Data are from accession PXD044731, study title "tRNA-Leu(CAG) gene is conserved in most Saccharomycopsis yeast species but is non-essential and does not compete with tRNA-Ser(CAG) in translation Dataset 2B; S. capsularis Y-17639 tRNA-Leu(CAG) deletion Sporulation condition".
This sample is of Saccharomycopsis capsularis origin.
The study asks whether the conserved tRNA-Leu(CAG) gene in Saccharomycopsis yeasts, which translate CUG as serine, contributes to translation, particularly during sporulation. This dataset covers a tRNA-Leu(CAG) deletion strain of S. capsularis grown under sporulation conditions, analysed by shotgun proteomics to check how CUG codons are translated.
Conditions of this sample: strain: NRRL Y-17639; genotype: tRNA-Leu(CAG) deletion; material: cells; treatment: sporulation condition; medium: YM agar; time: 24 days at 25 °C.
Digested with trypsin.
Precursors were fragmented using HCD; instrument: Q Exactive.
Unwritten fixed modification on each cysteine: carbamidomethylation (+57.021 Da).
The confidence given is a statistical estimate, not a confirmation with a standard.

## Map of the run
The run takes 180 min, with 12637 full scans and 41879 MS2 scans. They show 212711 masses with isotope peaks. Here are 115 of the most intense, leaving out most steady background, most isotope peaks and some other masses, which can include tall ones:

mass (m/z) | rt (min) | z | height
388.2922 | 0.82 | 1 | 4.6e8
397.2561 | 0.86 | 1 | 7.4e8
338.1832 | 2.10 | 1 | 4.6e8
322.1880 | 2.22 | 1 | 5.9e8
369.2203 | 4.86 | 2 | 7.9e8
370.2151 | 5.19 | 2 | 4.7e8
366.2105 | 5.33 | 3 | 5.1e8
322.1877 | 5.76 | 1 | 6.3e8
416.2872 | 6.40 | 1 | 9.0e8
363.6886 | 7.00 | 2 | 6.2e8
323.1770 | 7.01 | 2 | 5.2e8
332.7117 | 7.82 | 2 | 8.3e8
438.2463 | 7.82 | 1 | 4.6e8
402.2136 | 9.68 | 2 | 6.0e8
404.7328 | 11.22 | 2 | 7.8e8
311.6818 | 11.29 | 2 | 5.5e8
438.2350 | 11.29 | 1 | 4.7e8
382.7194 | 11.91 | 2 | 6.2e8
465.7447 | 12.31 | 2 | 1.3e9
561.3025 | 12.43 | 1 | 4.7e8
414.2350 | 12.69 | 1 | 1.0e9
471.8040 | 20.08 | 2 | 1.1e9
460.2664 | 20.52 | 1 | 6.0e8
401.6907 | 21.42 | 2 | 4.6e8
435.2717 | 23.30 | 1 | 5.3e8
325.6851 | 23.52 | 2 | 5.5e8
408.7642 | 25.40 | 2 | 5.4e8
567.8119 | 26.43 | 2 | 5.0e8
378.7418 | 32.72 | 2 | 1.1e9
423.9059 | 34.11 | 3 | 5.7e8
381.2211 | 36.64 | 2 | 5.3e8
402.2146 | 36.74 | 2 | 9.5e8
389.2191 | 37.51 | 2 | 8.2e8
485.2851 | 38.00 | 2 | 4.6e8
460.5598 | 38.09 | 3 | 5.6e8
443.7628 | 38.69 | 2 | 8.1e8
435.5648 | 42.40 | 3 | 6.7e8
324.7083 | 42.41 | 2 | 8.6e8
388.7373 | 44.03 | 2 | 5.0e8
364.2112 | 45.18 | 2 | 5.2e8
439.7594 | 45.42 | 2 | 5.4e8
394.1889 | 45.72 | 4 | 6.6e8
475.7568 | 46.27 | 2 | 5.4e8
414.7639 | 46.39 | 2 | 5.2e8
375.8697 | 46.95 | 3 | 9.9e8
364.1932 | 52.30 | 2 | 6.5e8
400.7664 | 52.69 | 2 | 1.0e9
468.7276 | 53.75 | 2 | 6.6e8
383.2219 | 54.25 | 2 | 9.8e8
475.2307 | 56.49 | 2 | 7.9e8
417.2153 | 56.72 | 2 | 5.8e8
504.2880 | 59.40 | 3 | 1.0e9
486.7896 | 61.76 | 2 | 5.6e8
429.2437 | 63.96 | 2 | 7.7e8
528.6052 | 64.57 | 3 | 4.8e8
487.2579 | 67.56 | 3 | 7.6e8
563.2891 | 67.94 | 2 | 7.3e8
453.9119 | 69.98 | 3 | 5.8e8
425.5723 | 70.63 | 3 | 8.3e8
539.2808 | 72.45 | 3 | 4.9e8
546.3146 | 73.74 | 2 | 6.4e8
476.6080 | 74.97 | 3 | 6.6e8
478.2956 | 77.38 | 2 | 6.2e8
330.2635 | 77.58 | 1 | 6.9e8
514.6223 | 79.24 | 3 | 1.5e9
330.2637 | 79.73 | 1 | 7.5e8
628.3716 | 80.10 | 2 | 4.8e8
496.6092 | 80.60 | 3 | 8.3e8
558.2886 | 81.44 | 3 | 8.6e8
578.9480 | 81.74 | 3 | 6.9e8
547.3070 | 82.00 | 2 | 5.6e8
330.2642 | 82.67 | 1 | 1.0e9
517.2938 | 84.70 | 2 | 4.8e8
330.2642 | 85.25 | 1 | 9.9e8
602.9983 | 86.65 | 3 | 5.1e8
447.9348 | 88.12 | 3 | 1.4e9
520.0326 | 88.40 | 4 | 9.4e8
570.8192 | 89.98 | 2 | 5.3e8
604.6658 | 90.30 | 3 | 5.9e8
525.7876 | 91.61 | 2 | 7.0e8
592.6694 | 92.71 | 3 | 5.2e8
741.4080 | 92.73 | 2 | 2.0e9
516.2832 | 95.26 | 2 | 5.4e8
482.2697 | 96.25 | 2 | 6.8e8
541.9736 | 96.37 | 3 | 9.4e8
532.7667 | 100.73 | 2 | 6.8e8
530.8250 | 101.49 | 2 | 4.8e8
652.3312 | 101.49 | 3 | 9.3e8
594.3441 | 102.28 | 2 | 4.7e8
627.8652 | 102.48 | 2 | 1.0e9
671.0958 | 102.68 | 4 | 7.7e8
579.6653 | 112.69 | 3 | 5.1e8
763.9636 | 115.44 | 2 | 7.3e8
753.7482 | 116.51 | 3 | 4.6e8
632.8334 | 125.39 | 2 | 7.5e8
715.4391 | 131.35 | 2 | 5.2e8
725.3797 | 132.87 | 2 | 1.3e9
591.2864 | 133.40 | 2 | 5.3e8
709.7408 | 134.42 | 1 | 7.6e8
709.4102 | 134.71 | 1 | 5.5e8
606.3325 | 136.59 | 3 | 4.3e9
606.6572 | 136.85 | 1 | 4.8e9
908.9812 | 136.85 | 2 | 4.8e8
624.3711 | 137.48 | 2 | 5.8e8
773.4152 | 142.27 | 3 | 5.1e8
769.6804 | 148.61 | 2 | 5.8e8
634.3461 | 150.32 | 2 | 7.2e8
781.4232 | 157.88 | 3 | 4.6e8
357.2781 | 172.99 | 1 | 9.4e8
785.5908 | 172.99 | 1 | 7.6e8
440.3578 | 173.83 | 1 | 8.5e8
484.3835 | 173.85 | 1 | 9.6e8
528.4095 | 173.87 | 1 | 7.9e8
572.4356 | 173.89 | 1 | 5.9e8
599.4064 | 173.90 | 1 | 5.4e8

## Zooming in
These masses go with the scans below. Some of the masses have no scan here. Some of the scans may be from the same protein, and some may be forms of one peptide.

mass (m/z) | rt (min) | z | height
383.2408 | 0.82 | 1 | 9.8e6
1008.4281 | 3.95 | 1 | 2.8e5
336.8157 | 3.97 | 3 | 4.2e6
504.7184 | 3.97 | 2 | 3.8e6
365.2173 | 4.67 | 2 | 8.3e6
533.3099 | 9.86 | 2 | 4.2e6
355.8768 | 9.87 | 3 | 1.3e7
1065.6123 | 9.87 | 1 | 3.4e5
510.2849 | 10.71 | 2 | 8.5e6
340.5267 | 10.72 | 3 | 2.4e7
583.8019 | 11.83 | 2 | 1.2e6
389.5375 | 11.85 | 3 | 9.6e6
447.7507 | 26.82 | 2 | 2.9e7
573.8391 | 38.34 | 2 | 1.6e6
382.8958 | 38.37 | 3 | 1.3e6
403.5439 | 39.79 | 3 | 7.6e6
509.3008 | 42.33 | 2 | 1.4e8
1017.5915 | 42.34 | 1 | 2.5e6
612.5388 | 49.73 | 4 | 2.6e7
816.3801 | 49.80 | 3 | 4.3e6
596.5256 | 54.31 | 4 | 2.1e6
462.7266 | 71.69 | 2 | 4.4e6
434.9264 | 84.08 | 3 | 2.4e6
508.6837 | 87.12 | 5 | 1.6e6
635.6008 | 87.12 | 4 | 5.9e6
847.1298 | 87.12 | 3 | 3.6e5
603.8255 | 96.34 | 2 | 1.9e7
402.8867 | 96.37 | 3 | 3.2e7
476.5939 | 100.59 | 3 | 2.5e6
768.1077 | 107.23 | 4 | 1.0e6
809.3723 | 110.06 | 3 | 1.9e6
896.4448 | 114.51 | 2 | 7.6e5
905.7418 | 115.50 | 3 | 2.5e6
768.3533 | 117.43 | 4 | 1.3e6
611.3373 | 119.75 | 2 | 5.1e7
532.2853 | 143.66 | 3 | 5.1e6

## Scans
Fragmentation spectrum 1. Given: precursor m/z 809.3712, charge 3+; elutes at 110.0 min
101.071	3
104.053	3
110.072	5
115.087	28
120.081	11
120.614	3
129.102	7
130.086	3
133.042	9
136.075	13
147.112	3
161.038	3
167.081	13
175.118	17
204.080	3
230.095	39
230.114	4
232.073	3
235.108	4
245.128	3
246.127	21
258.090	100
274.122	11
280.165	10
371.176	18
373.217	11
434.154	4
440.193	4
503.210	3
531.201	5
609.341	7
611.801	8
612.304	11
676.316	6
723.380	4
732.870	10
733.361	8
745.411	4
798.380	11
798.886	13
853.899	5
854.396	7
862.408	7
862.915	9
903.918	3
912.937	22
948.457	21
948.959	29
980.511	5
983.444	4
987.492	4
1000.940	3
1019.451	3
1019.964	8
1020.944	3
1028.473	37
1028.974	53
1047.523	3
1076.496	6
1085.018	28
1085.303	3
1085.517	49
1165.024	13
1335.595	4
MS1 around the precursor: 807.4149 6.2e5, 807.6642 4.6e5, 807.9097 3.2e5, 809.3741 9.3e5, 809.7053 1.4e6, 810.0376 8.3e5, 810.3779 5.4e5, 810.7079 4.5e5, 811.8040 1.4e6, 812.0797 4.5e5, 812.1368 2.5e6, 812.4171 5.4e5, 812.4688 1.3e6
Assignment: PCICATQMLESMTYNPRPTR 99%
Protein: Pyruvate kinase (DASC09_000290, A0AAV5QDD5, Saccharomycopsis crataegensis)
Annotation: 258.090 b2, 1028.974 y17++ iso1, 1085.517 y18++ iso1, 230.095 a2, 1028.473 y17++, 948.959 y16++ iso1, 1085.018 y18++, 912.937 y15++, 948.457 y16++, 246.127 int. CI-CO, 371.176 b3, 175.118 y1, 1165.024 y19++, 798.886 y13++ iso1, 136.075 imm. Y, 373.217 y3, 612.304 y10++ iso1, 798.380 y13++, 274.122 int. CI, 732.870 y12++, 133.042 imm. C(cam), 862.915 y14++ iso1, 1019.964 y17-NH3++, 611.801 y10++, 862.408 y14++, 854.396 y14-NH3++ iso1, 609.341 y5-NH3, 1076.496 y18-NH3++, 676.316 y11++, 853.899 y14-NH3++, 531.201 b4, 723.380 y6-NH3, 987.492 y8-NH3, 434.154 int. CIC, 230.114 int. TQ, 101.071 imm. Q, 232.073 int. CA, 104.053 imm. M, 903.918 y15-H2O++, 1019.451 y17-H2O++, 503.210 a4, 204.080 int. CA-CO

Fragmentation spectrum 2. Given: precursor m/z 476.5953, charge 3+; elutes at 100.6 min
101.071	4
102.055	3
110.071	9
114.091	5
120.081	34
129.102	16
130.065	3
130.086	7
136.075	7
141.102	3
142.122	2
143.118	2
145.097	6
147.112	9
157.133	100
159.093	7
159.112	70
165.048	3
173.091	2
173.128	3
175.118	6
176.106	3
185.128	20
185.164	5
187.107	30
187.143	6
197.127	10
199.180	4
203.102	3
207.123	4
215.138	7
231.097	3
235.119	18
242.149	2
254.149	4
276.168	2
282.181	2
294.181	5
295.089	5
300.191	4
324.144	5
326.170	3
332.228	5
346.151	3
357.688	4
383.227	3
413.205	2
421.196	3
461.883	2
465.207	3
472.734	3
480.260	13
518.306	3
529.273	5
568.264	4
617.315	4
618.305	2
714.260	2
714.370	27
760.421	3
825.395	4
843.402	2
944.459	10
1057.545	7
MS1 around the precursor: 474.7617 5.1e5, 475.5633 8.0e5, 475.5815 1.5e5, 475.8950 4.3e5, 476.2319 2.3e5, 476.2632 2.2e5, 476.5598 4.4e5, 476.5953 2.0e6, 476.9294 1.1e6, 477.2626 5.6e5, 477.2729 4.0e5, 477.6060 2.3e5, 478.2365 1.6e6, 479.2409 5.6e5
Assignment: AISVLTEPHWFK 99%
Protein: Multifunctional tryptophan biosynthesis protein (DASC09_031940, A0AAV5QMK6, Saccharomycopsis crataegensis)
Annotation: 157.133 a2, 159.112 int. SV-CO, 120.081 imm. F, 187.107 int. SV, 714.370 y5, 185.128 b2, 235.119 int. PH, 129.102 y1-H2O, 480.260 y3, 944.459 y7, 197.127 int. LT-H2O, 147.112 y1, 110.071 imm. H, 215.138 int. LT, 130.086 y1-NH3, 159.093 imm. W, 1057.545 y8, 187.143 int. LT-CO, 324.144 int. HW, 294.181 y2, 529.273 y8++, 357.688 y5++, 207.123 int. PH-CO, 568.264 int. PHWF, 300.191 int. ISV, 254.149 b3-H2O, 825.395 y6-H2O, 617.315 y4, 102.055 imm. E, 203.102 int. TE-CO, 231.097 int. TE, 421.196 int. PHW, 472.734 y7++, 465.207 int. TEPH, 276.168 y2-H2O, 413.205 y6-H2O++, 282.181 int. ISV-H2O, 843.402 y6

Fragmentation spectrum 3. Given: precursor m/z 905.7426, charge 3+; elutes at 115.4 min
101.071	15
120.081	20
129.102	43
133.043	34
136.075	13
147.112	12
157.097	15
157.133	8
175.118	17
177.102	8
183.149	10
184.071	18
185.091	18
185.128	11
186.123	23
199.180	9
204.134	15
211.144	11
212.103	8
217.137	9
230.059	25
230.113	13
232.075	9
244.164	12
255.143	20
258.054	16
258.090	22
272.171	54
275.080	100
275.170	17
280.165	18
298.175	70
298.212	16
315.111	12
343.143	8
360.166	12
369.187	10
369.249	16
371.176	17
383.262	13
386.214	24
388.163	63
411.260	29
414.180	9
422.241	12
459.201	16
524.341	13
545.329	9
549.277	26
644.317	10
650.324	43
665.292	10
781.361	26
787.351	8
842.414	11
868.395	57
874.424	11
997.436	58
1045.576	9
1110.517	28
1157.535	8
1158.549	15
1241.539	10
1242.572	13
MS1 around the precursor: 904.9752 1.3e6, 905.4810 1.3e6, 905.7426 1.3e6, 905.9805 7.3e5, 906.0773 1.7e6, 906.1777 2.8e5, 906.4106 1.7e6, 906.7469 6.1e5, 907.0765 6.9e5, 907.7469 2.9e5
Assignment: CNLAGKPCICATQMLESMTYNPR 99%
Protein: Pyruvate kinase (DASC09_000290, A0AAV5QDD5, Saccharomycopsis crataegensis)
Annotation: 275.080 b2, 388.163 b3, 997.436 y8, 868.395 y7, 272.171 y2, 650.324 y5, 133.043 a1, 1110.517 y9, 549.277 y4, 781.361 y6, 386.214 y3, 186.123 int. GK, 258.090 int. PC, 255.143 y2-NH3, 175.118 y1, 371.176 int. PCI, 459.201 b4, 258.054 b2-NH3, 101.071 imm. Q, 230.113 int. TQ, 136.075 imm. Y, 360.166 a3, 185.128 int. LA, 644.317 b6, 665.292 b12-NH3++, 369.187 y3-NH3, 232.075 int. CA, 157.133 int. LA-CO, 212.103 int. NP

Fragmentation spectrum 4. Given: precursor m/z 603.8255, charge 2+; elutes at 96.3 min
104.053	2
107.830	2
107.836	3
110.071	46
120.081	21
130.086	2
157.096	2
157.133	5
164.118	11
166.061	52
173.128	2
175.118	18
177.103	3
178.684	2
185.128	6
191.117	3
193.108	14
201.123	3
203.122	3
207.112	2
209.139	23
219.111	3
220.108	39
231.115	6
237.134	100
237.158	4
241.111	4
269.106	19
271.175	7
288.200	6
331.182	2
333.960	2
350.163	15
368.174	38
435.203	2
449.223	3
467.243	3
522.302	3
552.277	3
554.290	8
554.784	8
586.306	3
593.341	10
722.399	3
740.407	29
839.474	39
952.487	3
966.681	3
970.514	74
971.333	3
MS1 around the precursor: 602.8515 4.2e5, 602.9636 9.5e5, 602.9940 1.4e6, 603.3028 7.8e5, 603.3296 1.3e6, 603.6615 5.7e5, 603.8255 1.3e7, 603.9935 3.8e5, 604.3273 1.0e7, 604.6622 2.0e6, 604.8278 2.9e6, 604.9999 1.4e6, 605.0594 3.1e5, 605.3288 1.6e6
Assignment: VHMVFASFIR 99%
Protein: Pyruvate kinase (DASC09_000290, A0AAV5QDD5, Saccharomycopsis crataegensis)
Annotation: 237.134 b2, 970.514 y8, 110.071 imm. H, 839.474 y7, 368.174 b3, 740.407 y6, 209.139 a2, 120.081 imm. F, 269.106 int. HM, 175.118 y1, 350.163 b3-H2O, 593.341 y5, 554.290 y9++, 271.175 y2-NH3, 231.115 int. MV, 288.200 y2, 241.111 int. HM-CO, 722.399 y6-H2O, 467.243 b4, 191.117 int. FA-CO, 522.302 y4, 203.122 int. MV-CO, 449.223 int. MVFA, 219.111 int. FA, 104.053 imm. M

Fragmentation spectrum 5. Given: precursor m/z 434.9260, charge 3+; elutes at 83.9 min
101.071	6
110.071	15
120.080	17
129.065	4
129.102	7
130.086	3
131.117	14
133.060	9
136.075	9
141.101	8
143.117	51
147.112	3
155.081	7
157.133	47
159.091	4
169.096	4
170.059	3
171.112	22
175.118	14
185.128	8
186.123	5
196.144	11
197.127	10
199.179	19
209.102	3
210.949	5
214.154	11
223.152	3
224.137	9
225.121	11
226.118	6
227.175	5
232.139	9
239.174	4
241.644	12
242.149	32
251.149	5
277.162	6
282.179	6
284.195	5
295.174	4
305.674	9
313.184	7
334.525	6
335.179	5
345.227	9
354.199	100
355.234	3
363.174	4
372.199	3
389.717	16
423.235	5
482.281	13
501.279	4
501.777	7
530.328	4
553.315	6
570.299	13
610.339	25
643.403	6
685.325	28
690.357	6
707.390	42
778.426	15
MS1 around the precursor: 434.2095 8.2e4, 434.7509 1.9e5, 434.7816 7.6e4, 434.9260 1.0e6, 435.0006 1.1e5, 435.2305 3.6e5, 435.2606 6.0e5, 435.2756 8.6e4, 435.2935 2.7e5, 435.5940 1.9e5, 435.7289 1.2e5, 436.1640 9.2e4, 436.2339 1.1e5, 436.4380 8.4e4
Assignment: GLLQLAPGAHLGR 99%
Protein: L2 (DASC09_023710, A0AAV5QK44, Saccharomycopsis crataegensis)
Annotation: 354.199 y7++, 143.117 a2, 157.133 int. LA-CO, 707.390 y7, 242.149 int. LQ, 610.339 y6, 171.112 b2, 199.179 int. LL-CO, 389.717 y8++, 778.426 y8, 110.071 imm. H, 175.118 y1, 482.281 y4, 241.644 y4++, 214.154 int. LQ-CO, 305.674 y6++, 345.227 y3, 232.139 y2, 141.101 int. AP-CO, 185.128 int. LA, 501.777 y10-NH3++, 313.184 int. QLA, 155.081 int. PG, 553.315 y5, 277.162 y5++, 226.118 int. APG, 101.071 imm. Q, 690.357 y7-NH3, 282.179 int. LAP, 251.149 int. HL, 227.175 int. LL, 284.195 b3, 363.174 int. PGAH, 169.096 int. AP, 129.065 int. GA, 209.102 int. AH, 223.152 int. HL-CO, 355.234 int. LLQ

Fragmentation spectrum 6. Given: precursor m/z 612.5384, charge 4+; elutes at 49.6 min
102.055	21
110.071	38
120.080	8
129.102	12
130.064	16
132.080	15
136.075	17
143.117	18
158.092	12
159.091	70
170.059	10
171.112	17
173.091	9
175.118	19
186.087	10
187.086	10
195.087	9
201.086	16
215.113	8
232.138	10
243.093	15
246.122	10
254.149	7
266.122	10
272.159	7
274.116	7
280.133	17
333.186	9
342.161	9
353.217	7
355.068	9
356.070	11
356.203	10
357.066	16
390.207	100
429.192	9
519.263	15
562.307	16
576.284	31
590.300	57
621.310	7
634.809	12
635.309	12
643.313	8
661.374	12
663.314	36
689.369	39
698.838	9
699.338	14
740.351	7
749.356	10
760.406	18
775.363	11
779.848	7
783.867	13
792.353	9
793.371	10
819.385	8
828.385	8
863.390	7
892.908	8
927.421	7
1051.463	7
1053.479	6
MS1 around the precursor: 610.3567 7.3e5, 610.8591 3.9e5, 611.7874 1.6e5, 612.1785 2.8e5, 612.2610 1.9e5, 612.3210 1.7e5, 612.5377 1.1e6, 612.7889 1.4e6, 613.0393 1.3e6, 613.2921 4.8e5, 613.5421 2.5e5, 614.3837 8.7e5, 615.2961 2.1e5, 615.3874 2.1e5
Assignment: RQAYAVAENAGHQTSAESWGTGR 99%
Protein: L2 (DASC09_023710, A0AAV5QK44, Saccharomycopsis crataegensis)
Annotation: 390.207 y4, 159.091 imm. W, 590.300 b5, 689.369 b6, 110.071 imm. H, 663.314 y6, 576.284 y5, 102.055 imm. E, 175.118 y1, 143.117 int. AV-CO, 760.406 b7, 171.112 int. AV, 136.075 imm. Y, 280.133 y5-NH3++, 562.307 a5, 201.086 int. AE, 519.263 b4, 699.338 b13++ iso1, 783.867 b15-H2O++, 635.309 b12++ iso1, 158.092 y1-NH3, 634.809 b12++, 661.374 a6, 186.087 int. NA, 232.138 y2, 246.122 int. SW-CO, 356.203 b3, 266.122 int. HQ, 749.356 b14++, 792.353 y7, 173.091 int. AE-CO, 195.087 int. GH, 698.838 b13++, 333.186 y3, 215.113 y2-NH3, 892.908 b17++, 819.385 b16-H2O++, 828.385 b16++, 274.116 int. SW, 863.390 y8, 1051.463 y10, 740.351 b14-H2O++, 927.421 b18-H2O++, 779.848 y15++

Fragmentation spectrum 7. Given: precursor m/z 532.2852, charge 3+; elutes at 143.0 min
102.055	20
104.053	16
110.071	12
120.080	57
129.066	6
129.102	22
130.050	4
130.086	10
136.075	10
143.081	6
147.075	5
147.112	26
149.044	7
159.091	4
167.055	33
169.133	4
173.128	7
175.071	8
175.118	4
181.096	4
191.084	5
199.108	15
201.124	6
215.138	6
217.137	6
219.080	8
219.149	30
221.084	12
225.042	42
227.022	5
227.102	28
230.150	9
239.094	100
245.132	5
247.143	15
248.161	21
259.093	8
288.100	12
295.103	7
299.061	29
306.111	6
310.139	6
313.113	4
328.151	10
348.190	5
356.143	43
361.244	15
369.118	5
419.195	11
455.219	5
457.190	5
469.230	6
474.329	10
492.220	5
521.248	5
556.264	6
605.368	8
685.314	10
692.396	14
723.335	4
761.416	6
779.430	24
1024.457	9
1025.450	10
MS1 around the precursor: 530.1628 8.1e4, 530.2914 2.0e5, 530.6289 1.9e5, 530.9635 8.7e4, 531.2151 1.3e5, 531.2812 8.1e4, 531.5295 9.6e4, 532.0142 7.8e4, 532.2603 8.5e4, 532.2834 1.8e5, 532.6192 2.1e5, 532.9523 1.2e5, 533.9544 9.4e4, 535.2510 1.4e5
Assignment: no confident match

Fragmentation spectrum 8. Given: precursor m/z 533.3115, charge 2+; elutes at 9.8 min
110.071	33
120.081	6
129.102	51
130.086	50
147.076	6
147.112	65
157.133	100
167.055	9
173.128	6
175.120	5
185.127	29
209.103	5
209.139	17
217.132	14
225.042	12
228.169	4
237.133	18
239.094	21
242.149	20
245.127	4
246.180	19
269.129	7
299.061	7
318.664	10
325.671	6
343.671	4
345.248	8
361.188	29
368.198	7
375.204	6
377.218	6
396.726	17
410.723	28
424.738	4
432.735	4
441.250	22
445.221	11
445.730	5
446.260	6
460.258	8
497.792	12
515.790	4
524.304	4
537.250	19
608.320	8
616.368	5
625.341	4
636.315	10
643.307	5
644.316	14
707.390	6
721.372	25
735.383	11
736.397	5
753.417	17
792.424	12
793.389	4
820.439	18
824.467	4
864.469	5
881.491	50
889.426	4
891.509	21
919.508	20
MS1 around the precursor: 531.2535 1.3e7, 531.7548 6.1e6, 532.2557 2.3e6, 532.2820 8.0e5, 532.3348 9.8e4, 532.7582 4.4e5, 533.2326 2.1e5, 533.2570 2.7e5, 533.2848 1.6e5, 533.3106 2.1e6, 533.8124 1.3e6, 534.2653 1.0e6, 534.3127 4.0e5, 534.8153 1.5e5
Assignment: AIGAHRDVVK 99%
Protein: L2 (DASC09_023710, A0AAV5QK44, Saccharomycopsis crataegensis)
Annotation: 157.133 a2, 147.112 y1, 129.102 y1-H2O, 130.086 y1-NH3, 881.491 y8, 110.071 imm. H, 185.127 b2, 361.188 b7++, 410.723 b8++, 721.372 b7, 441.250 y8++, 891.509 a9, 242.149 b3, 919.508 b9, 246.180 y2, 820.439 b8, 497.792 y9++, 460.258 b9++, 345.248 y3, 377.218 y6++, 864.469 y8-NH3, 209.103 int. AH, 616.368 y5, 228.169 y2-H2O, 524.304 prec-H2O++, 432.735 y8-NH3++, 824.467 y7

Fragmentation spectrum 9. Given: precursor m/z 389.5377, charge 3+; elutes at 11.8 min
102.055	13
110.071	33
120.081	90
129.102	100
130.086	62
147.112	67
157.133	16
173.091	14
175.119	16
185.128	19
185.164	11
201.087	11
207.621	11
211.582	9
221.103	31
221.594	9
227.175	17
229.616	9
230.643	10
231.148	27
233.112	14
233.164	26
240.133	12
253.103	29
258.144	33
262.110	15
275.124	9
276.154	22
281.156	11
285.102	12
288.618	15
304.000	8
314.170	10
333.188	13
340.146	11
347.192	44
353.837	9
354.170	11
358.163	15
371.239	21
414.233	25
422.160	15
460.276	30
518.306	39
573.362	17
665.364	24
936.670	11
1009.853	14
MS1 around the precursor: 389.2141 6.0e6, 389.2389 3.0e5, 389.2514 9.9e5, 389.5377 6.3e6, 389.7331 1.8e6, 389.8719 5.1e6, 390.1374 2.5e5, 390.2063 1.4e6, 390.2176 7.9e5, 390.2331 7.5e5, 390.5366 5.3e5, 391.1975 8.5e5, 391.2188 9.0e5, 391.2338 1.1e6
Assignment: M[Oxidation]HHTALLAEK 98%
Protein: Pyruvate kinase (DASC09_000290, A0AAV5QDD5, Saccharomycopsis crataegensis)
Annotation: 129.102 y1-H2O, 147.112 y1, 130.086 y1-NH3, 347.192 y3, 258.144 y2-H2O, 110.071 imm. H, 221.103 b2-CH4SO, 460.276 y4, 253.103 b4-H2O++, 276.154 y2, 573.362 y5, 358.163 b3-CH4SO, 262.110 b4++, 288.618 b5-H2O++, 422.160 b3, 102.055 imm. E, 285.102 b2, 354.170 b6++, 230.643 y4++, 314.170 int. LAE, 211.582 b3++

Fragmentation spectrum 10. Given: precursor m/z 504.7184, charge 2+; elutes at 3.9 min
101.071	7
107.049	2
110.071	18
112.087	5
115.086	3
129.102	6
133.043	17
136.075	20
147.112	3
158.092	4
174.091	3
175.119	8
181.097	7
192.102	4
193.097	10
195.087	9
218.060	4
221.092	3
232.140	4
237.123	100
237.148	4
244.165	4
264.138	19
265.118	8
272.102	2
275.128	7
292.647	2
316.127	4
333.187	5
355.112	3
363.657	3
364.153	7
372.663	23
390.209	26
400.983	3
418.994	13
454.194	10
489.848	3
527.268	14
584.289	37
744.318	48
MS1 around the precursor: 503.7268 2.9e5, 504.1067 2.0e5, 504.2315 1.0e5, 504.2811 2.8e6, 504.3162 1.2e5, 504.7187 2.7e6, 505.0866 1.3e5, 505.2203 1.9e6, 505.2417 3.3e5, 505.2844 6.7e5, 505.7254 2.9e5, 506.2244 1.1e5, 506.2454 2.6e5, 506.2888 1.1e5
Assignment: TYCGHGTGR 99%
Protein: Methionine aminopeptidase (DASC09_014940, A0AAV5QIE5, Saccharomycopsis crataegensis)
Annotation: 237.123 a2, 744.318 y7, 584.289 y6, 390.209 y4, 372.663 y7++, 136.075 imm. Y, 264.138 y5++, 110.071 imm. H, 133.043 imm. C(cam), 527.268 y5, 454.194 y8++, 195.087 int. GH, 265.118 b2, 175.119 y1, 364.153 y7-NH3++, 112.087 imm. R-NH3, 333.187 y3, 232.140 y2, 158.092 y1-NH3, 218.060 int. CG, 363.657 y7-H2O++, 292.647 y6++

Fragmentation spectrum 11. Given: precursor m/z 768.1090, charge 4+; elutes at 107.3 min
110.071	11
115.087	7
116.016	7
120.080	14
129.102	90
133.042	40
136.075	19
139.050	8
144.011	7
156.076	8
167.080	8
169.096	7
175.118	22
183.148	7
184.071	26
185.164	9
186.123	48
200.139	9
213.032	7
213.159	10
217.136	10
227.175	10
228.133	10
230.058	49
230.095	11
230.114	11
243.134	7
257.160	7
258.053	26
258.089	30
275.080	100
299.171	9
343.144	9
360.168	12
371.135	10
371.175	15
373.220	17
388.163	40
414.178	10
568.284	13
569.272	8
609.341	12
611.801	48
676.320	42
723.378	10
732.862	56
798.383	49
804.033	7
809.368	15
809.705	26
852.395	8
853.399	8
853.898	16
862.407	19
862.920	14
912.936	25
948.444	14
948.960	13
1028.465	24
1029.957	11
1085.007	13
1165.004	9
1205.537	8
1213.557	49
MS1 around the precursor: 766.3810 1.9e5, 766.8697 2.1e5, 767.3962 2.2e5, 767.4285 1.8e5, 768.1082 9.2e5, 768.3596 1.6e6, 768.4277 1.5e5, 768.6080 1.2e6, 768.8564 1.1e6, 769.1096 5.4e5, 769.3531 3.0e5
Against scan 3, this peptide measures about 354.20 Da heavier. Recurring here: scan 3's b2, b3 and y1.
Assignment: CNLAGKPCICATQMLESMTYNPRPTR 99%
Protein: Pyruvate kinase (DASC09_000290, A0AAV5QDD5, Saccharomycopsis crataegensis)
Annotation: 275.080 b2, 732.862 y12++, 1213.557 y20++, 798.383 y13++, 186.123 int. GK, 611.801 y10++, 676.320 y11++, 133.042 a1, 388.163 b3, 258.089 int. PC, 258.053 b2-NH3, 809.705 y20+++ iso1, 912.936 y15++, 1028.465 y17++, 175.118 y1, 136.075 imm. Y, 862.407 y14++, 373.220 y3, 853.898 y14-NH3++, 809.368 y20+++, 371.175 int. PCI, 948.444 y16++, 568.284 y9++, 1085.007 y18++, 360.168 a3, 609.341 y5-NH3, 230.114 int. TQ, 230.095 int. PC-CO, 371.135 b3-NH3, 228.133 int. NL, 723.378 y6-NH3, 200.139 int. NL-CO, 299.171 int. NLA, 853.399 y14-H2O++, 257.160 int. AGK, 243.134 int. LE

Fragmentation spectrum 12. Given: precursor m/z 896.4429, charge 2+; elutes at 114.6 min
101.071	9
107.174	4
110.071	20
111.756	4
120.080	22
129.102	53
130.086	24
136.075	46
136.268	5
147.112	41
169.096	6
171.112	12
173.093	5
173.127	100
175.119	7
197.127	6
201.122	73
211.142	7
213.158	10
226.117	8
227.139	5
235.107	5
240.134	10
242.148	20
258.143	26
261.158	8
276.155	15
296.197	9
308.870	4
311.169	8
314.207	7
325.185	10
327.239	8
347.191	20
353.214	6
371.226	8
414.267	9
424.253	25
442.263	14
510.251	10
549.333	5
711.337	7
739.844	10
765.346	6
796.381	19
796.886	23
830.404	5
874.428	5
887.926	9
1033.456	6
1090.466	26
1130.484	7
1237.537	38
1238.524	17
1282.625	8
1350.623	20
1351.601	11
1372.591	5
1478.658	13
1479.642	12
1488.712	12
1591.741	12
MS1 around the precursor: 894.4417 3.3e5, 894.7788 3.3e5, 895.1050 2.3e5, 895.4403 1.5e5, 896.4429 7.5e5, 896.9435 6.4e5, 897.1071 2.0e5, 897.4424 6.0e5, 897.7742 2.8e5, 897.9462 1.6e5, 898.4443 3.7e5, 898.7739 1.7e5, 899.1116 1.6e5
Assignment: no confident match

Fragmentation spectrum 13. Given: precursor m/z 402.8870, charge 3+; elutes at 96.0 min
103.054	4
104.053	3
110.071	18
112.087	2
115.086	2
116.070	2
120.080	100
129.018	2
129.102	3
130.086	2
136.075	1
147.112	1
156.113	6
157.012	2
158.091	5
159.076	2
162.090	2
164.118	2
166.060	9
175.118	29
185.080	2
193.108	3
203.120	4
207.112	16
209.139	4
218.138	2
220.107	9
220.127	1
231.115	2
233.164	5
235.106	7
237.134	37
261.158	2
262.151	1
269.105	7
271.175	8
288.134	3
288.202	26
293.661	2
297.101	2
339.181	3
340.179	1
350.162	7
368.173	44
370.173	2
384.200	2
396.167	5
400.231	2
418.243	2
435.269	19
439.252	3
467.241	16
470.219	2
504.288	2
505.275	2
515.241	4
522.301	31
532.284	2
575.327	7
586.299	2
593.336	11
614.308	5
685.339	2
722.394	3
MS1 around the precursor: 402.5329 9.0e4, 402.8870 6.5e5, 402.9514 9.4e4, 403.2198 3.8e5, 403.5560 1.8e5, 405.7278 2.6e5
Same neutral mass as scan 4, in a different charge state and at about the same time. Shared peaks include scan 4's b2, b3, b4, y1, y2, y4 and y5.
Assignment: VHMVFASFIR 99%
Protein: Pyruvate kinase (DASC09_000290, A0AAV5QDD5, Saccharomycopsis crataegensis)
Annotation: 120.080 imm. F, 368.173 b3, 237.134 b2, 522.301 y4, 175.118 y1, 288.202 y2, 435.269 y3, 110.071 imm. H, 207.112 int. SF-CO, 467.241 b4, 593.336 y5, 271.175 y2-NH3, 269.105 int. HM, 350.162 b3-H2O, 575.327 y5-H2O, 235.106 int. SF, 233.164 int. FI-CO, 614.308 b5, 158.091 y1-NH3, 203.120 int. MV-CO, 209.139 a2, 515.241 int. HMVF, 722.394 y6-H2O, 104.053 imm. M, 231.115 int. MV, 218.138 y3++, 418.243 y3-NH3, 504.288 y4-H2O, 112.087 imm. R-NH3, 505.275 y4-NH3, 261.158 int. FI, 685.339 b6, 159.076 int. AS, 340.179 a3

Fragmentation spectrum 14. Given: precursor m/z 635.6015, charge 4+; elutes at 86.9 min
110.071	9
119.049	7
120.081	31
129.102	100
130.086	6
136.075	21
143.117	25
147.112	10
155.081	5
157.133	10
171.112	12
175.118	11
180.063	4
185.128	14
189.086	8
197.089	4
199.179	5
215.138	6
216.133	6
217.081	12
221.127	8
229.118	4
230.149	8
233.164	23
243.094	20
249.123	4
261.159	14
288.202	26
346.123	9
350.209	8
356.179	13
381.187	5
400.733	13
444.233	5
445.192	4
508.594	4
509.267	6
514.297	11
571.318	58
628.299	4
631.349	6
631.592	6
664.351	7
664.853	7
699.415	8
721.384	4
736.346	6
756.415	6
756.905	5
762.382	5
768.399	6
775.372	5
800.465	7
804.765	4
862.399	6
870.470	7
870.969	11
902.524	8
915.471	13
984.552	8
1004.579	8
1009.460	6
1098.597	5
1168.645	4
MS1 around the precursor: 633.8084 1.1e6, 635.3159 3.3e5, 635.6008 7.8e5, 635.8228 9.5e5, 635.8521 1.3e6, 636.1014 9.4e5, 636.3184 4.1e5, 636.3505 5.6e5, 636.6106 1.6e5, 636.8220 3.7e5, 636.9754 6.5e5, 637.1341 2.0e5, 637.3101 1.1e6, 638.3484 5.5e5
Assignment: KSEEVYPGRPLAIALDTKGPEIR 90%
Protein: Pyruvate kinase (DASC09_000290, A0AAV5QDD5, Saccharomycopsis crataegensis)
Annotation: 571.318 y5, 288.202 y2, 136.075 imm. Y, 400.733 y7++, 175.118 y1, 514.297 y4, 870.969 b16++ iso1, 346.123 int. SEE, 350.209 y6++, 699.415 y6, 902.524 y17++, 800.465 y7, 870.470 b16++, 664.853 b12++ iso1, 664.351 b12++, 216.133 b2, 756.415 b14++, 631.349 prec-NH3++++, 736.346 b6, 445.192 int. SEEV

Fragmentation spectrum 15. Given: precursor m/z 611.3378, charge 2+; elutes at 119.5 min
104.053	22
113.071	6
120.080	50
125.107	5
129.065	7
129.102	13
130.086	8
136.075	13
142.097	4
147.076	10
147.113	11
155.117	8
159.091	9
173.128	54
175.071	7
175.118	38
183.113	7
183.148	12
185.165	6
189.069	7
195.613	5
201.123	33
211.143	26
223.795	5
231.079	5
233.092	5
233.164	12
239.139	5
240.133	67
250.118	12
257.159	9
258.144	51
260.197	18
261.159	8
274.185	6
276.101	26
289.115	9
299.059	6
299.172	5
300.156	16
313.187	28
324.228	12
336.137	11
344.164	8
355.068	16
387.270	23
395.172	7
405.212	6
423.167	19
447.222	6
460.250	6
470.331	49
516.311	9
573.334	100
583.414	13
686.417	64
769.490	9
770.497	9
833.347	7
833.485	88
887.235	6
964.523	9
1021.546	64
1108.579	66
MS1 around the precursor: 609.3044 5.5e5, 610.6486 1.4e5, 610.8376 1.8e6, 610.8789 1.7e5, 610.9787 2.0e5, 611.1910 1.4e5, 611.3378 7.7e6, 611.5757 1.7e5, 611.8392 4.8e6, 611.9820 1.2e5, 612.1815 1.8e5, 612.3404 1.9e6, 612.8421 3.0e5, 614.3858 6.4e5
Assignment: ISGMFLGEIVR 99%
Protein: Phosphotransferase (DASC09_012070, A0AAV5QGH3, Saccharomycopsis crataegensis)
Annotation: 573.334 y5, 833.485 y7, 240.133 b3-H2O, 1108.579 y10, 1021.546 y9, 686.417 y6, 173.128 a2, 258.144 b3, 120.080 imm. F, 175.118 y1, 201.123 b2, 276.101 int. SGM, 387.270 y3, 104.053 imm. M, 423.167 int. SGMF, 300.156 int. LGE, 233.164 int. FL-CO, 336.137 int. GMF, 257.159 y2-NH3, 516.311 y4, 964.523 y8, 261.159 int. FL, 183.113 b2-H2O, 189.069 int. GM, 274.185 y2, 447.222 int. FLGE

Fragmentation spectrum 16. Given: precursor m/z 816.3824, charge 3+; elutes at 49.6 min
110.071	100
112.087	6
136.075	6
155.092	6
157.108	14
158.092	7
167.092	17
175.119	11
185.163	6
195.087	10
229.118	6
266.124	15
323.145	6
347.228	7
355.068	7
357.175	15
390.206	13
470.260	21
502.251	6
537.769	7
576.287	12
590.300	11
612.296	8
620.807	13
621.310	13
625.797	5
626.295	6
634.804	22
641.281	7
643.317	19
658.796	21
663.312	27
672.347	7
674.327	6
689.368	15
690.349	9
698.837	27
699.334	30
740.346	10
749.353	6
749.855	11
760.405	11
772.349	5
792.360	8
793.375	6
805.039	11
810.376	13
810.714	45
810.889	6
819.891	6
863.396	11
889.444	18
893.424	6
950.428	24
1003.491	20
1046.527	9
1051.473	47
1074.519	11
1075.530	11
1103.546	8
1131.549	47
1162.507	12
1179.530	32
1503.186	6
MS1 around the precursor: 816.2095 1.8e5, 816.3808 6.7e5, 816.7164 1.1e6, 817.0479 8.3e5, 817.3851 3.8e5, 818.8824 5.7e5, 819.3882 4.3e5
Same neutral mass as scan 6, in a different charge state and at about the same time. The peaks in common include scan 6's b14++, y1, y4, y5, y6, y7, y8 and y10.
Assignment: RQAYAVAENAGHQTSAESWGTGR 99%
Protein: L2 (DASC09_023710, A0AAV5QK44, Saccharomycopsis crataegensis)
Annotation: 110.071 imm. H, 1131.549 b11, 1051.473 y10, 810.714 prec-NH3+++, 1179.530 y11, 699.334 b13++ iso1, 663.312 y6, 698.837 b13++, 950.428 y9, 634.804 b12++, 658.796 y12++, 1003.491 b9, 889.444 b8, 167.092 int. GH-CO, 689.368 b6, 266.124 int. HQ, 157.108 y1-H2O, 390.206 y4, 810.376 prec-H2O+++, 576.287 y5, 1162.507 y11-NH3, 863.396 y8, 1075.530 b10 iso1, 590.300 b5, 1074.519 b10, 175.119 y1, 760.405 b7, 195.087 int. GH, 740.346 b14-H2O++, 1046.527 a10, 1103.546 a11, 792.360 y7, 537.769 b10++, 158.092 y1-NH3, 672.347 b6-NH3, 819.891 b16-NH3++, 626.295 b12-NH3++, 136.075 imm. Y, 502.251 b9++, 323.145 int. GHQ, 112.087 imm. R-NH3, 749.353 b14++, 625.797 b12-H2O++

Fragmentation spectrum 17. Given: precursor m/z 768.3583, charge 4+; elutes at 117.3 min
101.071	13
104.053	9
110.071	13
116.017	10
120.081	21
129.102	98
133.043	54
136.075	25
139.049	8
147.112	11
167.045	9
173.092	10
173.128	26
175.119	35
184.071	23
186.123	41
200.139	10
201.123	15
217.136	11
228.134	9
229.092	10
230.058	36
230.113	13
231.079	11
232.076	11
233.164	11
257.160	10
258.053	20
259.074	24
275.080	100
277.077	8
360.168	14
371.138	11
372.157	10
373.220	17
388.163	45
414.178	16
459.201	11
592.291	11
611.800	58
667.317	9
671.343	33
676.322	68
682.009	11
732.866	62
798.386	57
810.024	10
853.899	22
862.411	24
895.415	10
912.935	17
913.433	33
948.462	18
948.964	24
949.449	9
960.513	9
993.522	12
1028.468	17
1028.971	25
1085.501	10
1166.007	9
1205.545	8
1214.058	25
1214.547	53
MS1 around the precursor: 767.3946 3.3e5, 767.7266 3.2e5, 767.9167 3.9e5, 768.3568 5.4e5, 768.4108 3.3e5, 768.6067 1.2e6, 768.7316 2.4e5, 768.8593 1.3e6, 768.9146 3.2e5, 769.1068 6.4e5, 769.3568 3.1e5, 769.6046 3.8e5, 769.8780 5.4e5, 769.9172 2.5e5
Assignment: CNLAGKPCICATQMLESMTYNPRPTR with an M+1 precursor 85%; else other 15%
Protein: Pyruvate kinase (DASC09_000290, A0AAV5QDD5, Saccharomycopsis crataegensis)
Annotation: 275.080 b2, 676.322 y11++, 732.866 y12++, 611.800 y10++, 798.386 y13++, 133.043 a1, 388.163 b3, 186.123 int. GK, 175.119 y1, 913.433 y15++ iso1, 136.075 imm. Y, 1028.971 y17++ iso1, 948.964 y16++ iso1, 862.411 y14++, 853.899 y14-NH3++, 258.053 b2-NH3, 948.462 y16++, 912.935 y15++, 1028.468 y17++, 373.220 y3, 360.168 a3, 230.113 int. TQ, 101.071 imm. Q, 232.076 int. CA, 459.201 b4, 371.138 b3-NH3, 200.139 int. NL-CO, 257.160 int. AGK, 173.092 int. AT, 104.053 imm. M, 228.134 int. NL, 667.317 y11-H2O++

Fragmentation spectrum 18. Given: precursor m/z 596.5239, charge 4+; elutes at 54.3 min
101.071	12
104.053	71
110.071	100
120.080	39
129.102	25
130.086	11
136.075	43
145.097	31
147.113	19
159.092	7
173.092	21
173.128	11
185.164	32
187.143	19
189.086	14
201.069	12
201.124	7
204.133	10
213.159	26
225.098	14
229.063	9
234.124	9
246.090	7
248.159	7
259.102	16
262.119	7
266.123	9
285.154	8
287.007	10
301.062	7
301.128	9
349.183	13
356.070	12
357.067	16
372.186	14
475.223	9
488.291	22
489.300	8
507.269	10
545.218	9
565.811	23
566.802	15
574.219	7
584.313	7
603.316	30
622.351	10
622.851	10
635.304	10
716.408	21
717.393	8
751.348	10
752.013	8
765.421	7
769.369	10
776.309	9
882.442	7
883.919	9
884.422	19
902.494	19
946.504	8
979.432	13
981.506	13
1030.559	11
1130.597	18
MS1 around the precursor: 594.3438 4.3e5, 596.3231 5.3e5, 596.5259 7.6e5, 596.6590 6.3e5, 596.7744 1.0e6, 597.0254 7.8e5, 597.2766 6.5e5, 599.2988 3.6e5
Assignment: unidentified

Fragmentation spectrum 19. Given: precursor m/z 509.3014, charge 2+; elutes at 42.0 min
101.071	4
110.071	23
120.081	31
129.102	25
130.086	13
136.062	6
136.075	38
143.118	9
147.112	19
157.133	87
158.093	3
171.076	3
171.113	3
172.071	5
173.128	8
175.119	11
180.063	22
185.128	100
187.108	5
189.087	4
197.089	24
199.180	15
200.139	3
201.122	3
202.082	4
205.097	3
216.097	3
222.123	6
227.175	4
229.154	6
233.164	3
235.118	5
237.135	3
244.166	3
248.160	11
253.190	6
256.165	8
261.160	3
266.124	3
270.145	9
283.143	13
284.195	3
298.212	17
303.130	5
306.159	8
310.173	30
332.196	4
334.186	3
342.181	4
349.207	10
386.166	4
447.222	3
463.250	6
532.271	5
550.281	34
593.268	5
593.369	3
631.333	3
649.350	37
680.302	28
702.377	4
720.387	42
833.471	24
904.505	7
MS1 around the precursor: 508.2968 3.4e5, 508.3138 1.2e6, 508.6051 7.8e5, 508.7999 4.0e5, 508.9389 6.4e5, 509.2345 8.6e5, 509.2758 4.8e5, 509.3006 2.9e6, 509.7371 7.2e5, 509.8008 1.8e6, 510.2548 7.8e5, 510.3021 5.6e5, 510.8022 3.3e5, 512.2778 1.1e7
Assignment: LALAVSNTTK 99%
Protein: Ribosomal eL28/Mak16 domain-containing protein (DASC09_021570, A0AAV5QJP6, Saccharomycopsis crataegensis)
Annotation: 185.128 b2, 157.133 a2, 720.387 y7, 649.350 y6, 550.281 y5, 129.102 y1-H2O, 833.471 y8, 147.112 y1, 298.212 b3, 130.086 y1-NH3, 248.160 y2, 349.207 y3, 143.118 int. AV-CO, 256.165 int. ALA, 904.505 y9, 463.250 y4, 187.108 int. VS, 532.271 y5-H2O, 303.130 int. SNT, 702.377 y7-H2O, 202.082 int. SN, 284.195 int. LAV, 216.097 int. NT, 171.113 int. AV, 631.333 y6-H2O

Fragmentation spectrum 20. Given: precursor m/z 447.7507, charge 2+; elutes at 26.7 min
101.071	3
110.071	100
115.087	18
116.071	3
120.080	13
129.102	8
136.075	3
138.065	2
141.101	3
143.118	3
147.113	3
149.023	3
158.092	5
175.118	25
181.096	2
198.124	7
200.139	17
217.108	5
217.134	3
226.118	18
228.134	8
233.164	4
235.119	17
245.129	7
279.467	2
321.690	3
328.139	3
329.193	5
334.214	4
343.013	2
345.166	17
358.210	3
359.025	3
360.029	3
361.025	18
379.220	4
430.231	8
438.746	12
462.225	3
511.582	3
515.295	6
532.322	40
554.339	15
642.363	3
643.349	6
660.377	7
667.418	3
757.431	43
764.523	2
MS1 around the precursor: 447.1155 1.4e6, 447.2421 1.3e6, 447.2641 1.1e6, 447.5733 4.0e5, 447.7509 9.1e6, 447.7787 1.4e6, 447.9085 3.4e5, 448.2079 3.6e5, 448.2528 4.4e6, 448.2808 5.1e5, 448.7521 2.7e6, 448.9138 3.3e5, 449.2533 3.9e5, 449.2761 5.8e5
Assignment: HPQPFLR 90%
Protein: proline--tRNA ligase (DASC09_036560, A0AAV5QP41, Saccharomycopsis crataegensis)
Annotation: 110.071 imm. H, 757.431 y6, 532.322 y4, 175.118 y1, 226.118 int. PQ, 235.119 b2, 345.166 b3-H2O, 120.080 imm. F, 438.746 prec-H2O++, 198.124 int. PQ-CO, 660.377 y5, 245.129 int. PF, 643.349 y5-NH3, 515.295 y4-NH3, 217.108 b2-H2O, 158.092 y1-NH3, 379.220 y6++, 217.134 int. PF-CO, 101.071 imm. Q, 358.210 int. PFL

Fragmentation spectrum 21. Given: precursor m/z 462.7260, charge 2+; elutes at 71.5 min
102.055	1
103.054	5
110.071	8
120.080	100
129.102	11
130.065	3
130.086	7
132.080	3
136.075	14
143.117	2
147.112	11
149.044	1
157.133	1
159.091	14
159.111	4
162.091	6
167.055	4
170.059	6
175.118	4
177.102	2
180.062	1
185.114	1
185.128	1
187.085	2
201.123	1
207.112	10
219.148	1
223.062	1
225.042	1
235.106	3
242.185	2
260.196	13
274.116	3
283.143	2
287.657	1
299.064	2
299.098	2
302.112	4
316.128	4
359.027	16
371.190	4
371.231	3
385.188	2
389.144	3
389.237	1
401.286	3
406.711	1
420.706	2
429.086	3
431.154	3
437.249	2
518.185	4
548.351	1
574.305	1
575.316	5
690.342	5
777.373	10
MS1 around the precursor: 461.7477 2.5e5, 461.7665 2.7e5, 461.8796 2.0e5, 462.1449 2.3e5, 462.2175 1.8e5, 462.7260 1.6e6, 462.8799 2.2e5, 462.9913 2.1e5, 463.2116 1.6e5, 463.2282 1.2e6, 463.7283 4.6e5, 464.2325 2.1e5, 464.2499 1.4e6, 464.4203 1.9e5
Assignment: FSDWELK 99%
Protein: proline--tRNA ligase (DASC09_036560, A0AAV5QP41, Saccharomycopsis crataegensis)
Annotation: 120.080 imm. F, 159.091 imm. W, 260.196 y2, 129.102 y1-H2O, 147.112 y1, 207.112 a2, 777.373 y6, 130.086 y1-NH3, 575.316 y4, 690.342 y5, 316.128 int. WE, 518.185 int. SDWE, 302.112 int. DW, 431.154 int. DWE, 389.144 int. SDW, 235.106 b2, 371.231 y3-H2O, 274.116 int. DW-CO, 242.185 y2-H2O, 102.055 imm. E, 389.237 y3

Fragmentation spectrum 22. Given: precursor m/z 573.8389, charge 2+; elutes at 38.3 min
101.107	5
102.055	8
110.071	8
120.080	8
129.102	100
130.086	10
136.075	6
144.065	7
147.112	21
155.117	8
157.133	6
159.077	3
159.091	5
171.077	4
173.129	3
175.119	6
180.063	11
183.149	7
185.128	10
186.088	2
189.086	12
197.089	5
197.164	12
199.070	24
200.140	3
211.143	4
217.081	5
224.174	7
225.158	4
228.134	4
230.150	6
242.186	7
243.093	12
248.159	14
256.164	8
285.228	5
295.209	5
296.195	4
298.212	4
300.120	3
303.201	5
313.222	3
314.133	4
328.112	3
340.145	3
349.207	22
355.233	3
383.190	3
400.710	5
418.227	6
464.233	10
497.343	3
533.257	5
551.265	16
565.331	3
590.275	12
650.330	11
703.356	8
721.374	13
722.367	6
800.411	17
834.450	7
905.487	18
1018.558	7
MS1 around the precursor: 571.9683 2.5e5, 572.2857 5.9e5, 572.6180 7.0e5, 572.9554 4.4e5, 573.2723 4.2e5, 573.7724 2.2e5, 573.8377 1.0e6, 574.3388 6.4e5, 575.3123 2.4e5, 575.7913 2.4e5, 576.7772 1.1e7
Relative to scan 19, the neutral mass is about 129.07 Da heavier. The peaks in common include scan 19's y1, y2 and y3.
Assignment: KLALAVSN[Deamidated]TTK 99%
Protein: Ribosomal eL28/Mak16 domain-containing protein (DASC09_021570, A0AAV5QJP6, Saccharomycopsis crataegensis)
Annotation: 129.102 y1-H2O, 349.207 y3, 147.112 y1, 905.487 y9, 551.265 y5, 248.159 y2, 721.374 y7, 650.330 y6, 130.086 y1-NH3, 464.233 y4, 703.356 y7-H2O, 256.164 int. ALA, 242.186 b2, 834.450 y8, 224.174 b2-H2O, 230.150 y2-H2O, 101.107 a1, 533.257 y5-H2O, 285.228 a3, 295.209 b3-H2O, 225.158 b2-NH3, 298.212 int. LAL, 296.195 b3-NH3, 565.331 prec-NH3++, 497.343 b5, 355.233 int. ALAV, 313.222 b3

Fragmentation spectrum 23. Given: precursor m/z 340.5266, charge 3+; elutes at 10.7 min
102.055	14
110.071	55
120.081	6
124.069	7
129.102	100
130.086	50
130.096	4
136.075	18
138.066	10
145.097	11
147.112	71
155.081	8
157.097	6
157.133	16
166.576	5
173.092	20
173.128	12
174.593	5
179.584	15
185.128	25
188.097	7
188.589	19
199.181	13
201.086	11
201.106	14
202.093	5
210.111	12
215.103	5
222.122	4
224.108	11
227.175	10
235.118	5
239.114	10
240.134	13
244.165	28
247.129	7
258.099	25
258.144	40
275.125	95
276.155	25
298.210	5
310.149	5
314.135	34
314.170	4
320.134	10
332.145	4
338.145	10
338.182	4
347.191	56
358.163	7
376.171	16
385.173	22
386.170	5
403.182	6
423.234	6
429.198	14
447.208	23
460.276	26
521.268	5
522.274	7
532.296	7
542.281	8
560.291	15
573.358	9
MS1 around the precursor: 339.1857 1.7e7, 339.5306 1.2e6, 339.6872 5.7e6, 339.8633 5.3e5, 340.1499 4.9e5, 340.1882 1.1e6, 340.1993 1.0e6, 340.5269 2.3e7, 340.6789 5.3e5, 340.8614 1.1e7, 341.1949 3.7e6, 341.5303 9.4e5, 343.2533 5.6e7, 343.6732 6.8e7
Against scan 9, this peptide measures about 147.03 Da lighter. Recurring here: scan 9's y1, y2, y3, y4 and y5. Shifted by that mass, divided by the ion's charge: that scan's b3 to 275.125 (b2 here), b3++ to 138.066 (b2++ here), b4++ to 188.589 (b3++ here).
Assignment: HHTALLAEK 99%
Protein: Pyruvate kinase (DASC09_000290, A0AAV5QDD5, Saccharomycopsis crataegensis)
Annotation: 129.102 y1-H2O, 275.125 b2, 147.112 y1, 347.191 y3, 110.071 imm. H, 130.086 y1-NH3, 258.144 y2-H2O, 460.276 y4, 276.155 y2, 185.128 int. AL, 447.208 b4, 173.092 int. TA, 188.589 b3++, 157.133 int. AL-CO, 376.171 b3, 560.291 b5, 179.584 b3-H2O++, 429.198 b4-H2O, 102.055 imm. E, 199.181 int. LL-CO, 201.086 int. AE, 145.097 int. TA-CO, 224.108 b4++, 239.114 int. HT, 138.066 b2++, 227.175 int. LL, 573.358 y5, 542.281 b5-H2O, 155.081 int. TA-H2O, 358.163 b3-H2O, 532.296 a5, 247.129 a2, 423.234 int. HTAL, 215.103 b4-H2O++, 310.149 int. HTA, 298.210 int. ALL, 314.170 int. LAE

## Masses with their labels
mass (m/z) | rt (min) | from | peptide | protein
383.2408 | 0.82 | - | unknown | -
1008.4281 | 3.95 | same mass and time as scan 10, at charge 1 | TYCGHGTGR | Methionine aminopeptidase (A0AAV5QIE5)
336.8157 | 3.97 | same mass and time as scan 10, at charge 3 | TYCGHGTGR | Methionine aminopeptidase (A0AAV5QIE5)
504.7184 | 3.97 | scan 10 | TYCGHGTGR | Methionine aminopeptidase (A0AAV5QIE5)
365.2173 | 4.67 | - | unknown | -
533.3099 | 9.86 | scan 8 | AIGAHRDVVK | L2 (A0AAV5QK44)
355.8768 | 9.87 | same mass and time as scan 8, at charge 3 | AIGAHRDVVK | L2 (A0AAV5QK44)
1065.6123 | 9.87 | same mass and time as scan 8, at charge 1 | AIGAHRDVVK | L2 (A0AAV5QK44)
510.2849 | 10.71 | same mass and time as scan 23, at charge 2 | HHTALLAEK | Pyruvate kinase (A0AAV5QDD5)
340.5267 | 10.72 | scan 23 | HHTALLAEK | Pyruvate kinase (A0AAV5QDD5)
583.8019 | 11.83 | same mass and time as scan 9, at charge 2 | M[Oxidation]HHTALLAEK | Pyruvate kinase (A0AAV5QDD5)
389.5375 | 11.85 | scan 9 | M[Oxidation]HHTALLAEK | Pyruvate kinase (A0AAV5QDD5)
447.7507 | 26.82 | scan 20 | HPQPFLR | proline--tRNA ligase (A0AAV5QP41)
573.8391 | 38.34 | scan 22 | KLALAVSN[Deamidated]TTK | Ribosomal eL28/Mak16 domain-containing protein (A0AAV5QJP6)
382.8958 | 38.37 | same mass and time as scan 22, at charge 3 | KLALAVSN[Deamidated]TTK | Ribosomal eL28/Mak16 domain-containing protein (A0AAV5QJP6)
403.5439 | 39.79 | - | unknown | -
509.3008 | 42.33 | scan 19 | LALAVSNTTK | Ribosomal eL28/Mak16 domain-containing protein (A0AAV5QJP6)
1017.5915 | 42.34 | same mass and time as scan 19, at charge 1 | LALAVSNTTK | Ribosomal eL28/Mak16 domain-containing protein (A0AAV5QJP6)
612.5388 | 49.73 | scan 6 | RQAYAVAENAGHQTSAESWGTGR | L2 (A0AAV5QK44)
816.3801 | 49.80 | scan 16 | RQAYAVAENAGHQTSAESWGTGR | L2 (A0AAV5QK44)
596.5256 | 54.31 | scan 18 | unknown | -
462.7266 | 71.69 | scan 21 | FSDWELK | proline--tRNA ligase (A0AAV5QP41)
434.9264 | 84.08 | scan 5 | GLLQLAPGAHLGR | L2 (A0AAV5QK44)
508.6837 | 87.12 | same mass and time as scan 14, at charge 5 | KSEEVYPGRPLAIALDTKGPEIR | Pyruvate kinase (A0AAV5QDD5)
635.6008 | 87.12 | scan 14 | KSEEVYPGRPLAIALDTKGPEIR | Pyruvate kinase (A0AAV5QDD5)
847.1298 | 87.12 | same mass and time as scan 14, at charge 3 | KSEEVYPGRPLAIALDTKGPEIR | Pyruvate kinase (A0AAV5QDD5)
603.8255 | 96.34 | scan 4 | VHMVFASFIR | Pyruvate kinase (A0AAV5QDD5)
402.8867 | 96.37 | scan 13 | VHMVFASFIR | Pyruvate kinase (A0AAV5QDD5)
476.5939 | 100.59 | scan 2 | AISVLTEPHWFK | Multifunctional tryptophan biosynthesis protein (A0AAV5QMK6)
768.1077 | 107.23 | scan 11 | CNLAGKPCICATQMLESMTYNPRPTR | Pyruvate kinase (A0AAV5QDD5)
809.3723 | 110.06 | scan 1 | PCICATQMLESMTYNPRPTR | Pyruvate kinase (A0AAV5QDD5)
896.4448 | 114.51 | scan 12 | unknown | -
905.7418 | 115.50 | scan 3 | CNLAGKPCICATQMLESMTYNPR | Pyruvate kinase (A0AAV5QDD5)
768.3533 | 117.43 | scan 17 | CNLAGKPCICATQMLESMTYNPRPTR with an M+1 precursor | Pyruvate kinase (A0AAV5QDD5)
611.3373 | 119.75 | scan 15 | ISGMFLGEIVR | Phosphotransferase (A0AAV5QGH3)
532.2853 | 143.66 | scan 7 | unknown | -

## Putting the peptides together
- Scans 1, 3, 4, 9, 11, 13, 14, 17 and 23: 7 peptides of Pyruvate kinase (DASC09_000290, A0AAV5QDD5, Saccharomycopsis crataegensis). These scans cover residues 74-96, 212-221, 292-317 and 353-362 of its 505 residues.
- Scans 5, 6, 8 and 16: 3 peptides of L2 (DASC09_023710, A0AAV5QK44, Saccharomycopsis crataegensis). These scans cover residues 48-70, 172-181 and 235-247 of its 332 residues.
- Scans 19 and 22: 2 peptides of Ribosomal eL28/Mak16 domain-containing protein (DASC09_021570, A0AAV5QJP6, Saccharomycopsis crataegensis). These scans cover residues 91-101 of its 134 residues.
- Scans 20 and 21: 2 peptides of proline--tRNA ligase (DASC09_036560, A0AAV5QP41, Saccharomycopsis crataegensis). These scans cover residues 320-326 and 519-525 of its 681 residues.